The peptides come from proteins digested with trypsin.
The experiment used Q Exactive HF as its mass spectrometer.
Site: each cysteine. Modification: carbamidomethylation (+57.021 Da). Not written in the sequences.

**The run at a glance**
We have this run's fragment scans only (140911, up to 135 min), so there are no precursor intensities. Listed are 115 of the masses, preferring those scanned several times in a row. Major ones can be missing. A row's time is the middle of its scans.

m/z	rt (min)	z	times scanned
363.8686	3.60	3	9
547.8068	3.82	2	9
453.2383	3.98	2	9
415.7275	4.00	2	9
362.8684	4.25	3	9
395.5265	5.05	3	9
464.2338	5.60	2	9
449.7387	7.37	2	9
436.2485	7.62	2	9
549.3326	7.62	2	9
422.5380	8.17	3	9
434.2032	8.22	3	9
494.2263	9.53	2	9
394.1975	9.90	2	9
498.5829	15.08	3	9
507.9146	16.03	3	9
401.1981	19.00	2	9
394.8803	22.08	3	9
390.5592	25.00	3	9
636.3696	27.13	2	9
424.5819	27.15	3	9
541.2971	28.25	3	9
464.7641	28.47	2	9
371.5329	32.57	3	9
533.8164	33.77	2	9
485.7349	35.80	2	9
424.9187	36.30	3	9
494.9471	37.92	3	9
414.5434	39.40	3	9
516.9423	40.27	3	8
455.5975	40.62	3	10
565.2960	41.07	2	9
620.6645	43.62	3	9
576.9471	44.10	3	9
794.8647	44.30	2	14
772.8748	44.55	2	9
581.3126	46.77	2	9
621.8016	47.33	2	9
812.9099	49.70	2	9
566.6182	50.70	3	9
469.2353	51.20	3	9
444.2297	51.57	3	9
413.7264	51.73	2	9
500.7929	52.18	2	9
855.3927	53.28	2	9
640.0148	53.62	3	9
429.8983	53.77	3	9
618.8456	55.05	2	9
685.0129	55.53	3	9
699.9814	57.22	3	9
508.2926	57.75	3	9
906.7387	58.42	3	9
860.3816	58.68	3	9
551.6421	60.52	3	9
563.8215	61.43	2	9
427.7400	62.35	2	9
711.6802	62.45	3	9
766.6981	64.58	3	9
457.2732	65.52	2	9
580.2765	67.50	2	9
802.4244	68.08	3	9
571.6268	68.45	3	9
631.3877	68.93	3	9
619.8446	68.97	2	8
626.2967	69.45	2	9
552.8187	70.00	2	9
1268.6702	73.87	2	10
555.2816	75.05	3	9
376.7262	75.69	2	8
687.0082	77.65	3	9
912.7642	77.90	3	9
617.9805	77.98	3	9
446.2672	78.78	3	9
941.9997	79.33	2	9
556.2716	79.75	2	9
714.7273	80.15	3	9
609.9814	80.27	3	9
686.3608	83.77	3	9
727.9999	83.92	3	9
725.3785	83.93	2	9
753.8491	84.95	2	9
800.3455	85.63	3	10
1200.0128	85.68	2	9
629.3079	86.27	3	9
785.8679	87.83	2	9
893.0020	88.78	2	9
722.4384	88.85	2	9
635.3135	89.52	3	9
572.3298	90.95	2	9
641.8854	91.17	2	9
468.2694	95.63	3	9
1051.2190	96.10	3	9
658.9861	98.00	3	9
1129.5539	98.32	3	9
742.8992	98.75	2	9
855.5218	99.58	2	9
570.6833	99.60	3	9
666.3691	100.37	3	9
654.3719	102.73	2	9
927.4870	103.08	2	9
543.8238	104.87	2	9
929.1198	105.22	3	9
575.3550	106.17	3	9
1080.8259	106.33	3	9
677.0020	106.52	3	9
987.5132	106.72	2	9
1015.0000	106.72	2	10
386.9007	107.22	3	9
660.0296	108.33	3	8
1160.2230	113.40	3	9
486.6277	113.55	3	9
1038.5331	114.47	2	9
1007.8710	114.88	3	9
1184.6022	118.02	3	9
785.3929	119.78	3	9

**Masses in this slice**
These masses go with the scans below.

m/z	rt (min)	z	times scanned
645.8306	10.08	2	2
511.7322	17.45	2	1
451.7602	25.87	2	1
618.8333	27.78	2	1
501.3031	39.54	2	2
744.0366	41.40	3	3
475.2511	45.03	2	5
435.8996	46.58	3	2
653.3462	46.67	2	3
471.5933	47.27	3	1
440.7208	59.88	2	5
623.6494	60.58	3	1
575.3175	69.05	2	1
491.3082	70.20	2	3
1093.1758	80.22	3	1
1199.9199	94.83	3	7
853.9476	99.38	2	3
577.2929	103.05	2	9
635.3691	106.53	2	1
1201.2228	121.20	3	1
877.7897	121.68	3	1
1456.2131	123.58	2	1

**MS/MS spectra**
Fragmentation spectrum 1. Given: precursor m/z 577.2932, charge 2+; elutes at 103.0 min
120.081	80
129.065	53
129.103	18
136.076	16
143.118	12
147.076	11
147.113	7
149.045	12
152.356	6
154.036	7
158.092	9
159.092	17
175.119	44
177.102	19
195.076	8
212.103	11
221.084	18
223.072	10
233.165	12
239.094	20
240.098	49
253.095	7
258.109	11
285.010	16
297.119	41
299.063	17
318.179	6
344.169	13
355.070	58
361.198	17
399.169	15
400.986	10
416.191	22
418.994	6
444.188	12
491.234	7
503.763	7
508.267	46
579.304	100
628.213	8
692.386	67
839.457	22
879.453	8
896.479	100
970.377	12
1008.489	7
Identified fragments: y1 at 175.119 | y2 at 361.198 | y3 at 508.267 | y4 at 579.304 | y5 at 692.386 | y6 at 839.457 | y7 at 896.479 | b2 at 258.109 | y1-NH3 at 158.092 | y2-NH3 at 344.169 | y7-NH3 at 879.453 | b2-H2O at 240.098 | b3-H2O at 297.119 | b4-H2O at 444.188 | internal GFL at 318.179 | imm(F) at 120.081 | imm(W) at 159.092
ID: EQGFLAFWR, 99%

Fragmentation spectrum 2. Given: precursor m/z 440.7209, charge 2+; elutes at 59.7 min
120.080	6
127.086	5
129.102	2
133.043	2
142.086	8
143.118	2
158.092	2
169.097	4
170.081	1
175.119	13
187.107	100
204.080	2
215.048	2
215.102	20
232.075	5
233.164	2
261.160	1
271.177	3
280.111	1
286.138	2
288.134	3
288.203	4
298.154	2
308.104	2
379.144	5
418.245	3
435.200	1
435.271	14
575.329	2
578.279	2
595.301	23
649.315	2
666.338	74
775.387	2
Identified fragments: y1 at 175.119 | y2 at 288.203 | y3 at 435.271 | y4 at 595.301 | y4^2+ at 298.154 | y5 at 666.338 | b2 at 215.102 | b3 at 286.138 | y1-NH3 at 158.092 | y2-NH3 at 271.177 | y3-NH3 at 418.245 | y4-NH3 at 578.279 | y5-NH3 at 649.315 | a2 at 187.107 | internal AC-CO at 204.080 | internal AC at 232.075 | internal FL-CO at 233.164 | internal FL at 261.160 | internal CF-CO at 280.111 | internal CF at 308.104 | internal ACF at 379.144 | imm(F) at 120.080 | imm(C(cam)) at 133.043
ID: DVACFLR, 99%

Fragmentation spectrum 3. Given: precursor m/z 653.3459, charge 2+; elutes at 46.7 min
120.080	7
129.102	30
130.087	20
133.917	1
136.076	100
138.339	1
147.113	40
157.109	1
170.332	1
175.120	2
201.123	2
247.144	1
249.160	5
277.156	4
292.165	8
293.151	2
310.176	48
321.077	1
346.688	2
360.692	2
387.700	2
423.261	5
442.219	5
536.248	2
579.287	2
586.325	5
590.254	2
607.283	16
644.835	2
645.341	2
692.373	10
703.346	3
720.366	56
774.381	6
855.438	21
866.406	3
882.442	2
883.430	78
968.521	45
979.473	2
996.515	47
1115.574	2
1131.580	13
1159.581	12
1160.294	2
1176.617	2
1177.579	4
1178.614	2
Identified fragments: y1 at 147.113 | y2 at 310.176 | y3 at 423.261 | y4 at 586.325 | b4 at 536.248 | b5 at 607.283 | b6 at 720.366 | b7 at 883.430 | b7^2+ at 442.219 | b8 at 996.515 | b9 at 1159.581 | y1-H2O at 129.102 | y1-NH3 at 130.087 | y2-H2O at 292.165 | y2-NH3 at 293.151 | y9-H2O at 1131.580 | b5-NH3 at 590.254 | b6-NH3 at 703.346 | b7-NH3 at 866.406 | a5 at 579.287 | a6 at 692.373 | a7 at 855.438 | a8 at 968.521 | p-NH3^2+ at 644.835 | internal IY-CO at 249.160 | internal IY at 277.156 | imm(Y) at 136.076 | p-NH3^2+ isotope at 645.341
ID: RESYAIYIYK, 99%

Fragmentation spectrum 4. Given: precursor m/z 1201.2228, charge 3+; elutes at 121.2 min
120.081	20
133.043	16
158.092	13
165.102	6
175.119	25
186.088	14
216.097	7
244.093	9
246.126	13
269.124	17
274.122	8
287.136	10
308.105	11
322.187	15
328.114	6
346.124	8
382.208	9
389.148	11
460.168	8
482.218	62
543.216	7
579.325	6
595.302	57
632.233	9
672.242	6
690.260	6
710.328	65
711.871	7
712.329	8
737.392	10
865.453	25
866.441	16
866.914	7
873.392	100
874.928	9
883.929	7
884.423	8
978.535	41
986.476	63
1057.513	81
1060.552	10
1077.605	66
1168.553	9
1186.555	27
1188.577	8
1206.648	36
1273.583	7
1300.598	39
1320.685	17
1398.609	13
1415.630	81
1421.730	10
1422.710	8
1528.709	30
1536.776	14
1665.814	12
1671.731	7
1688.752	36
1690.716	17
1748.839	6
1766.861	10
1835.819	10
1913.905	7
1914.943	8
Identified fragments: y1 at 175.119 | y2 at 322.187 | y3 at 482.218 | y4 at 595.302 | y5 at 710.328 | y6 at 873.392 | y7 at 986.476 | y8 at 1057.513 | y9 at 1186.555 | y10 at 1300.598 | y11 at 1415.630 | y12 at 1528.709 | y13 at 1688.752 | y14 at 1835.819 | b2 at 186.088 | b3 at 287.136 | b7 at 737.392 | b8 at 865.453 | b9 at 978.535 | b10 at 1077.605 | b11 at 1206.648 | b12 at 1320.685 | b13 at 1421.730 | b14 at 1536.776 | b15 at 1665.814 | b16 at 1766.861 | b16^2+ at 883.929 | y9-H2O at 1168.553 | y11-NH3 at 1398.609 | b3-H2O at 269.124 | b4-H2O at 382.208 | b16-H2O at 1748.839 | b16-H2O^2+ at 874.928 | a2 at 158.092 | internal NT at 216.097 | internal EN at 244.093 | internal CI-CO at 246.126 | internal CI at 274.122 | internal FC at 308.105 | internal TDE-H2O at 328.114 | internal TDE at 346.124 | internal CID at 389.148 | internal ENTD at 460.168 | imm(F) at 120.081 | imm(C(cam)) at 133.043
ID: NATLSIHQLVENTDETFCIDNEALYDICFR, 99%

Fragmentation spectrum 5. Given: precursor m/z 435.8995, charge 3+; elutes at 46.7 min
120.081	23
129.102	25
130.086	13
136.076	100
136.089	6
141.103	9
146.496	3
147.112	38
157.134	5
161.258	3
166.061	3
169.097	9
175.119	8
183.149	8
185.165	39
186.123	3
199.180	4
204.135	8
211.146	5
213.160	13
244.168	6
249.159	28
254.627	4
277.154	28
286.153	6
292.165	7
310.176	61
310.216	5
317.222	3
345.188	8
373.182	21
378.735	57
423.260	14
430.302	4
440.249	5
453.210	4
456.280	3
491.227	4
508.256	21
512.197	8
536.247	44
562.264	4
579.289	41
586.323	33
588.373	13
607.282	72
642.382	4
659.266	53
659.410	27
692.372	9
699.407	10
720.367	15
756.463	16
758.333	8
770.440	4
Same neutral mass as scan 3, in a different charge state and at about the same time. Shared peaks include scan 3's b4, b5, b6, y1, y2, y3 and y4.
Identified fragments: y1 at 147.112 | y2 at 310.176 | y3 at 423.260 | y4 at 586.323 | y5 at 699.407 | y6 at 770.440 | b2 at 286.153 | b3 at 373.182 | b4 at 536.247 | b5 at 607.282 | b6 at 720.367 | y1-H2O at 129.102 | y1-NH3 at 130.086 | y2-H2O at 292.165 | a3 at 345.188 | a5 at 579.289 | a6 at 692.372 | internal IY-CO at 249.159 | internal IY at 277.154 | imm(Y) at 136.076
ID: RESYAIYIYK, 99%

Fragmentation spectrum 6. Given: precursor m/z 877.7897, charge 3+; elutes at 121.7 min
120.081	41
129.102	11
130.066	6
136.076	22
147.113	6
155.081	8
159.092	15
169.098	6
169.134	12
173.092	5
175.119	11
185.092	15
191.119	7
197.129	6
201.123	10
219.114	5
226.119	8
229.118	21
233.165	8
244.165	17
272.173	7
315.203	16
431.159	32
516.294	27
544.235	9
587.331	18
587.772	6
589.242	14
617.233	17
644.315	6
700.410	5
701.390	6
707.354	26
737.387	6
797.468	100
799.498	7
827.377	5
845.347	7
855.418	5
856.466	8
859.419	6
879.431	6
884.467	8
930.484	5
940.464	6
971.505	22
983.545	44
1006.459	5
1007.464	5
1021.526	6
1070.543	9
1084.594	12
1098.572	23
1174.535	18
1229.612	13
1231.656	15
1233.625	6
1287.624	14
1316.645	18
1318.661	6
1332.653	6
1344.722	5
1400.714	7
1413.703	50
Identified fragments: y1 at 147.113 | y2 at 244.165 | y3 at 315.203 | y8 at 856.466 | y9 at 971.505 | y10 at 1084.594 | y11 at 1231.656 | y12 at 1344.722 | b2 at 219.114 | b9 at 1006.459 | b11 at 1174.535 | b11^2+ at 587.772 | b12 at 1287.624 | b12^2+ at 644.315 | b13 at 1400.714 | y1-H2O at 129.102 | b16-H2O^2+ at 879.431 | a2 at 191.119 | imm(F) at 120.081 | b9 isotope at 1007.464
ID: AFEEAEKNSPAIIFIDEIDAIAPK, 90%

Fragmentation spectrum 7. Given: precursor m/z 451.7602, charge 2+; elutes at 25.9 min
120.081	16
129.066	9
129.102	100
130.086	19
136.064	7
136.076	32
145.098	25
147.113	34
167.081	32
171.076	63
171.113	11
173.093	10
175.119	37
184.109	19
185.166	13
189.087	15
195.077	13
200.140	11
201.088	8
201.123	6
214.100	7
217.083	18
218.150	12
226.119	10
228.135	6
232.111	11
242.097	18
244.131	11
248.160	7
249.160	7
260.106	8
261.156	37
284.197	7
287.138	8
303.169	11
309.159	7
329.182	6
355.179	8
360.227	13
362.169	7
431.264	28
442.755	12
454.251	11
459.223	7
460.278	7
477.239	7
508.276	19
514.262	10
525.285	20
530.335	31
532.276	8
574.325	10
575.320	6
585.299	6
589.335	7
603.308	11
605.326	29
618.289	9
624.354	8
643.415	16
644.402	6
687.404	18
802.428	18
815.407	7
Identified fragments: y1 at 147.113 | y2 at 261.156 | y3 at 360.227 | y4 at 431.264 | y5 at 530.335 | y6 at 643.415 | b2 at 260.106 | y1-H2O at 129.102 | y1-NH3 at 130.086 | y2-NH3 at 244.131 | b2-H2O at 242.097 | b3-H2O at 355.179 | b4-H2O at 454.251 | b5-H2O at 525.285 | b6-H2O at 624.354 | a2 at 232.111 | p-H2O^2+ at 442.755 | internal IVA at 284.197
ID: QMIVAVNK, 99%

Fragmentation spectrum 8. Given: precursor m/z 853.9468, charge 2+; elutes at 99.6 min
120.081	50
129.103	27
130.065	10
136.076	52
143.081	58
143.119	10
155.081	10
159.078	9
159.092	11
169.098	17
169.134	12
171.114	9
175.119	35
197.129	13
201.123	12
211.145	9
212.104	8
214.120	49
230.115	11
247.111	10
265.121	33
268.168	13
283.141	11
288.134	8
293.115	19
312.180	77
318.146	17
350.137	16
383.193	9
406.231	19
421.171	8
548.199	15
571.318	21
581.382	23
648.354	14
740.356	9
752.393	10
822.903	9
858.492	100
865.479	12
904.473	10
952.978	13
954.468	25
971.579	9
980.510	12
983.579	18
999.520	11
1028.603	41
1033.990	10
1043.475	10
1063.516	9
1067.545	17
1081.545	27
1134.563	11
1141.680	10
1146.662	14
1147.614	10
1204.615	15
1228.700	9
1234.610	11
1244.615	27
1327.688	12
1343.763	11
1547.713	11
Identified fragments: y4 at 406.231 | y6 at 648.354 | y8 at 858.492 | y9 at 971.579 | y10 at 1028.603 | y11 at 1141.680 | y12 at 1228.700 | y13 at 1343.763 | b2 at 293.115 | y1-H2O at 129.103 | y2-NH3 at 201.123 | b5-H2O at 548.199 | a2 at 265.121 | internal GIP at 268.168 | internal YAD at 350.137 | imm(Y) at 136.076
ID: EYADSLGIPILETSAK, 99%

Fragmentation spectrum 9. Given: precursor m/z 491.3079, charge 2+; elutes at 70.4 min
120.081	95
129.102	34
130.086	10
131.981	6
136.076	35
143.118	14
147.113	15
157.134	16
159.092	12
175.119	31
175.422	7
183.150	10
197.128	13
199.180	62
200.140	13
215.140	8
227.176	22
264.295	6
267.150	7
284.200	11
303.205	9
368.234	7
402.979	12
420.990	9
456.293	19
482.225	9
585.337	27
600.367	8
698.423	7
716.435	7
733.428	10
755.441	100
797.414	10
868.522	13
Identified fragments: y1 at 175.119 | y4 at 456.293 | y5 at 585.337 | y6 at 698.423 | y7 at 755.441 | y8 at 868.522 | b2 at 227.176 | b3 at 284.200 | y3-NH3 at 368.234 | a2 at 199.180
ID: LLGIEAPLR, 99%

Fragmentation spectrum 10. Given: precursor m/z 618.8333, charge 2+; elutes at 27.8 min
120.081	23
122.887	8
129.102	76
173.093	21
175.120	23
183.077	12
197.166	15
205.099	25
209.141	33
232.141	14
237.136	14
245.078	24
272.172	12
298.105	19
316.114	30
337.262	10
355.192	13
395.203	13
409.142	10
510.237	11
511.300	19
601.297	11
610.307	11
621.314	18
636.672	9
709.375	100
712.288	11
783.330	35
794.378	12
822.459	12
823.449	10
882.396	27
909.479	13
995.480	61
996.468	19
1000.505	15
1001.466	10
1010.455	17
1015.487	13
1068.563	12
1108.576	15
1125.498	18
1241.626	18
Identified fragments: none made
ID: unassigned

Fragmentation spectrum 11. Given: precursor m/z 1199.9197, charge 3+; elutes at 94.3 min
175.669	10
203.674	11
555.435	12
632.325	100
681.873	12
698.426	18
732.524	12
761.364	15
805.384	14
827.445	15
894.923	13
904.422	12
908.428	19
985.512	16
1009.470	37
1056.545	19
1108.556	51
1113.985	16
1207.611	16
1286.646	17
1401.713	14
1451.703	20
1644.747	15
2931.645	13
Identified fragments: none made
ID: no peptide assigned

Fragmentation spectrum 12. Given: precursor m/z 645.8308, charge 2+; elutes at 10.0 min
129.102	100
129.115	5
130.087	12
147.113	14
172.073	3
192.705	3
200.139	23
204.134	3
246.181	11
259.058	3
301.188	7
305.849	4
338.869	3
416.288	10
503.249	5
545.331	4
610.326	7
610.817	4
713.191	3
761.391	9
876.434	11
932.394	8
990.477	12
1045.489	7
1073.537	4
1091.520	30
Identified fragments: none made
ID: unidentified

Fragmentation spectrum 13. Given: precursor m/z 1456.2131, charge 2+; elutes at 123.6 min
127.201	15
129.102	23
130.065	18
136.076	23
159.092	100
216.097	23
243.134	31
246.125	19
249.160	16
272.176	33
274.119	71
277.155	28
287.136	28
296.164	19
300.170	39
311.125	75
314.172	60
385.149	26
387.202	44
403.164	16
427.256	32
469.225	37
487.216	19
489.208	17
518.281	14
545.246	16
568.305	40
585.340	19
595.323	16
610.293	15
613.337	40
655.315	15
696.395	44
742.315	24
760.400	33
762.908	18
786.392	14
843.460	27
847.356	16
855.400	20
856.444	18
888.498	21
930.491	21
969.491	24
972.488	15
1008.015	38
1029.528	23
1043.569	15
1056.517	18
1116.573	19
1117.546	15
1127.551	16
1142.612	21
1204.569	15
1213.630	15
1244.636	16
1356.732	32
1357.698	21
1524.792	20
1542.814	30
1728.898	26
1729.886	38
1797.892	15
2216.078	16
Identified fragments: y2 at 311.125 | y4 at 610.293 | b2 at 243.134 | b3 at 314.172 | b4 at 427.256 | b5 at 613.337 | b6 at 760.400 | b7 at 888.498 | b3-H2O at 296.164 | b5-H2O at 595.323 | a5 at 585.340 | internal TQG at 287.136 | internal ALWF at 518.281 | imm(Y) at 136.076 | imm(W) at 159.092
ID: EIALWFKSEELVSWTQGSHAWIYE with an M+2 precursor, 85%

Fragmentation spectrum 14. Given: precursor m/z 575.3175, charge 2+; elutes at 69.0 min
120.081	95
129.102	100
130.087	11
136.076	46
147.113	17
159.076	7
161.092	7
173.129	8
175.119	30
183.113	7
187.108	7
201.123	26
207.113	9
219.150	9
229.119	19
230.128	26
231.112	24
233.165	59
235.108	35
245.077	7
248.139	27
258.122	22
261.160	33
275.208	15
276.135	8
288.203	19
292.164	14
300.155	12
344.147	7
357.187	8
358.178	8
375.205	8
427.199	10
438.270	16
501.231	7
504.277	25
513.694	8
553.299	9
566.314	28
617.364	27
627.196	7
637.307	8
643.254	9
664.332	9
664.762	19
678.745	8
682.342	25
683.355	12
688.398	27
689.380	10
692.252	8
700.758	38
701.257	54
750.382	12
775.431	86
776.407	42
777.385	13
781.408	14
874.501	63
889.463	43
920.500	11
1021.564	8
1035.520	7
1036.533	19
Identified fragments: y1 at 175.119 | y2 at 288.203 | y4 at 504.277 | y5 at 617.364 | y6 at 688.398 | y7 at 775.431 | y8 at 874.501 | y9 at 1021.564 | b2 at 276.135 | b3 at 375.205 | b2-H2O at 258.122 | b3-H2O at 357.187 | b3-NH3 at 358.178 | a2 at 248.139 | p-H2O^2+ at 566.314 | imm(F) at 120.081
ID: QFVSALSELR, 99%

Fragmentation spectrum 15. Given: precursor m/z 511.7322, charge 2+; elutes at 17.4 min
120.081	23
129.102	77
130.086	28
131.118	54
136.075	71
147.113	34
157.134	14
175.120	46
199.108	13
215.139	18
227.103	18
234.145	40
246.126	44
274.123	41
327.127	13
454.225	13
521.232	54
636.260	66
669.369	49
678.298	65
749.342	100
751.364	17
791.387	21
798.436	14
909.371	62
Identified fragments: y1 at 175.120 | y5 at 521.232 | y6 at 636.260 | y7 at 749.342 | y8 at 909.371 | b2 at 274.123 | a2 at 246.126
ID: ICIDSSGDR, 95%

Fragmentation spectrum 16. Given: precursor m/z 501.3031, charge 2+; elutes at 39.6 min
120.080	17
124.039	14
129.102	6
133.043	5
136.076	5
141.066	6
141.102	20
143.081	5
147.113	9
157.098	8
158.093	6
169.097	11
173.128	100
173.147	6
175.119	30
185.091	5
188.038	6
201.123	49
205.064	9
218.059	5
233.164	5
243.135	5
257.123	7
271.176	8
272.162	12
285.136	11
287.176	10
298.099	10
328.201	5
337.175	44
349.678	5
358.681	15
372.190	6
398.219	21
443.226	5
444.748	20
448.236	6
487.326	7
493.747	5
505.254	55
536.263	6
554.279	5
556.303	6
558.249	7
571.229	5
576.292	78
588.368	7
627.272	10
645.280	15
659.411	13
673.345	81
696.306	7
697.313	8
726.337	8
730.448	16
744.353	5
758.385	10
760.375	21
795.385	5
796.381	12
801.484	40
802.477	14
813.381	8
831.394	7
Identified fragments: y1 at 147.113 | y5 at 487.326 | y6 at 588.368 | y7 at 659.411 | y8 at 730.448 | y9 at 801.484 | b2 at 201.123 | b3 at 272.162 | y1-H2O at 129.102 | a2 at 173.128
ID: SIAAATGALVK, 99%

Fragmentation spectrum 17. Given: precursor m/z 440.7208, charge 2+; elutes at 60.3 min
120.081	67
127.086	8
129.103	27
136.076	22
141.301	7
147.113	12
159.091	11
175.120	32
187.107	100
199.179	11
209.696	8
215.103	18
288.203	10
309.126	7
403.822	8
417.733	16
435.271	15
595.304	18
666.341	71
The same precursor as scan 2. Recurring here: that scan's b2, y1, y2, y3, y4 and y5.
Identified fragments: y1 at 175.120 | y2 at 288.203 | y3 at 435.271 | y4 at 595.304 | y5 at 666.341 | b2 at 215.103 | a2 at 187.107 | imm(F) at 120.081
ID: DVACFLR, 98%

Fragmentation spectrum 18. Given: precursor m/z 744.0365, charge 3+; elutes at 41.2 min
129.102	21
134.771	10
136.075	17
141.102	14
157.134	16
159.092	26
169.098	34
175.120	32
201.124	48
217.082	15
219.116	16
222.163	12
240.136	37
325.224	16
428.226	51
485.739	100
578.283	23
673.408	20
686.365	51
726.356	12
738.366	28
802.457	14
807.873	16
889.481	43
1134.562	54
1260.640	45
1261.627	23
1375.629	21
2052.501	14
Identified fragments: y1 at 175.120 | y7 at 673.408 | y8 at 802.457 | y9 at 889.481 | y12 at 1260.640 | b8^2+ at 428.226 | b9^2+ at 485.739 | b11^2+ at 578.283 | b15^2+ at 807.873 | p-NH3^3+ at 738.366 | internal SE at 217.082 | imm(W) at 159.092
ID: RRPTAASDDGQWSEGLVSAAR, 90%

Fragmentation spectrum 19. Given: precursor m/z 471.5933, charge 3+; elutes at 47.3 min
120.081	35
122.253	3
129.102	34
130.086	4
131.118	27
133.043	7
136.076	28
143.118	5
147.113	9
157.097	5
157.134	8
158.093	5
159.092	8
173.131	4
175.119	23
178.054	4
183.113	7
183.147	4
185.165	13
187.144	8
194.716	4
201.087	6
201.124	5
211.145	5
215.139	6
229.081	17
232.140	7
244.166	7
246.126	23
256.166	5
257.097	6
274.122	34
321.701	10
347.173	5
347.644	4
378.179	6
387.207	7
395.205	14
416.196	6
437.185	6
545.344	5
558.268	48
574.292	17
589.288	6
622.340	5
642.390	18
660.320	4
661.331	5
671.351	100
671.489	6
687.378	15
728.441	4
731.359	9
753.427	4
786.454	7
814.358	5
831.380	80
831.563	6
Identified fragments: none made
ID: unassigned

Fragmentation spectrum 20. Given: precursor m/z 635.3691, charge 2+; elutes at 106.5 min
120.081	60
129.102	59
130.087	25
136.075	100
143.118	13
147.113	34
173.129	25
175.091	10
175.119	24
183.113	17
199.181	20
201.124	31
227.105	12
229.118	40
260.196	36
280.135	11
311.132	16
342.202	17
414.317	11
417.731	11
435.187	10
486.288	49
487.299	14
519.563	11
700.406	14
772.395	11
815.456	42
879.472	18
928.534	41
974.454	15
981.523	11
Identified fragments: y1 at 147.113 | y2 at 260.196 | y4 at 486.288 | y7 at 815.456 | y8 at 928.534 | b2 at 229.118 | b3 at 342.202 | y1-H2O at 129.102 | y1-NH3 at 130.087 | a2 at 201.124
ID: LDILDTLPEIK, 95%

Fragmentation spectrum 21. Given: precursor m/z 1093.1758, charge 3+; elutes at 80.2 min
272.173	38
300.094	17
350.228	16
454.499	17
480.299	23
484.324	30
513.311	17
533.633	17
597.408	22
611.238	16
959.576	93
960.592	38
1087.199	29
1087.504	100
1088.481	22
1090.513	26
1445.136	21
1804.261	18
Identified fragments: none made
ID: unassigned

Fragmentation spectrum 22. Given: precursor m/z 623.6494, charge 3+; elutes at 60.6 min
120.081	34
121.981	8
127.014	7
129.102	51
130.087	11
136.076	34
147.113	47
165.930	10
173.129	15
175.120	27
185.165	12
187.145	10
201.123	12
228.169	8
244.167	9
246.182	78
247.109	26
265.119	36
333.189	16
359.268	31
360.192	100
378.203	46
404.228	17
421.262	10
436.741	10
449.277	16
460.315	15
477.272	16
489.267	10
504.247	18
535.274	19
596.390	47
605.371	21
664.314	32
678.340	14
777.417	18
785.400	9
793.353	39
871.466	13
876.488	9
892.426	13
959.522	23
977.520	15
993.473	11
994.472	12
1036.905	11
Identified fragments: y1 at 175.120 | y3 at 333.189 | y4 at 404.228 | y5 at 535.274 | y6 at 664.314 | y7 at 793.353 | y8 at 892.426 | y9 at 993.473 | b4 at 421.262 | b6 at 678.340 | b7 at 777.417 | b8 at 876.488 | b9 at 977.520 | b9^2+ at 489.267 | b9-H2O at 959.522 | a2 at 185.165 | y9 isotope at 994.472
ID: LVAHPCVVTVEEMASAR, 99%

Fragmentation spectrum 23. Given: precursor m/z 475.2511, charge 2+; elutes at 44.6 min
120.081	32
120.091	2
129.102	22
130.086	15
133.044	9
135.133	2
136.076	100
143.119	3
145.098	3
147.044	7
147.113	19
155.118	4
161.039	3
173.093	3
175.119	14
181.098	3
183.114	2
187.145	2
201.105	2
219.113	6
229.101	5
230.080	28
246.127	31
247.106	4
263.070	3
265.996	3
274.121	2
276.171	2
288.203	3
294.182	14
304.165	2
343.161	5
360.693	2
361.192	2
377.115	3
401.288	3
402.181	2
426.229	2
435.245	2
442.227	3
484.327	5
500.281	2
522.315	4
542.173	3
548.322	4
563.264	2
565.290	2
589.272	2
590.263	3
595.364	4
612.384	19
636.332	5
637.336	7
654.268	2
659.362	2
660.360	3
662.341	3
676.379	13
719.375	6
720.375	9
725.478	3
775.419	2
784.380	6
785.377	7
Identified fragments: y1 at 175.119 | y2 at 288.203 | y3 at 401.288 | y4 at 548.322 | y5 at 676.379 | b2 at 274.121 | b3 at 402.181 | y4-CH4SO at 484.327 | y5-CH4SO at 612.384 | a1 at 133.044 | a2 at 246.127
ID: CLQM(ox)LLR, 80%

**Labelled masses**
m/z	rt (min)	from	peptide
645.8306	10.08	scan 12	not assigned
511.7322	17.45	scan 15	ICIDSSGDR
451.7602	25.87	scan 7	QMIVAVNK
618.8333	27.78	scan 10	not assigned
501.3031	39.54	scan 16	SIAAATGALVK
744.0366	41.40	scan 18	RRPTAASDDGQWSEGLVSAAR
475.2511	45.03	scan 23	CLQM(ox)LLR (uncertain)
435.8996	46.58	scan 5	RESYAIYIYK
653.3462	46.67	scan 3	RESYAIYIYK
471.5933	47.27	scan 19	not assigned
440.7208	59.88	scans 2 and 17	DVACFLR
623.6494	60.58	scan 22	LVAHPCVVTVEEMASAR
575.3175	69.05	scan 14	QFVSALSELR
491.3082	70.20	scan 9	LLGIEAPLR
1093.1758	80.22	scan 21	not assigned
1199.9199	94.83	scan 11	not assigned
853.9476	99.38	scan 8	EYADSLGIPILETSAK
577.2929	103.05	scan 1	EQGFLAFWR
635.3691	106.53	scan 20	LDILDTLPEIK
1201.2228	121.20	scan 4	NATLSIHQLVENTDETFCIDNEALYDICFR
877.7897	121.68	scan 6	AFEEAEKNSPAIIFIDEIDAIAPK
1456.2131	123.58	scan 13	EIALWFKSEELVSWTQGSHAWIYE with an M+2 precursor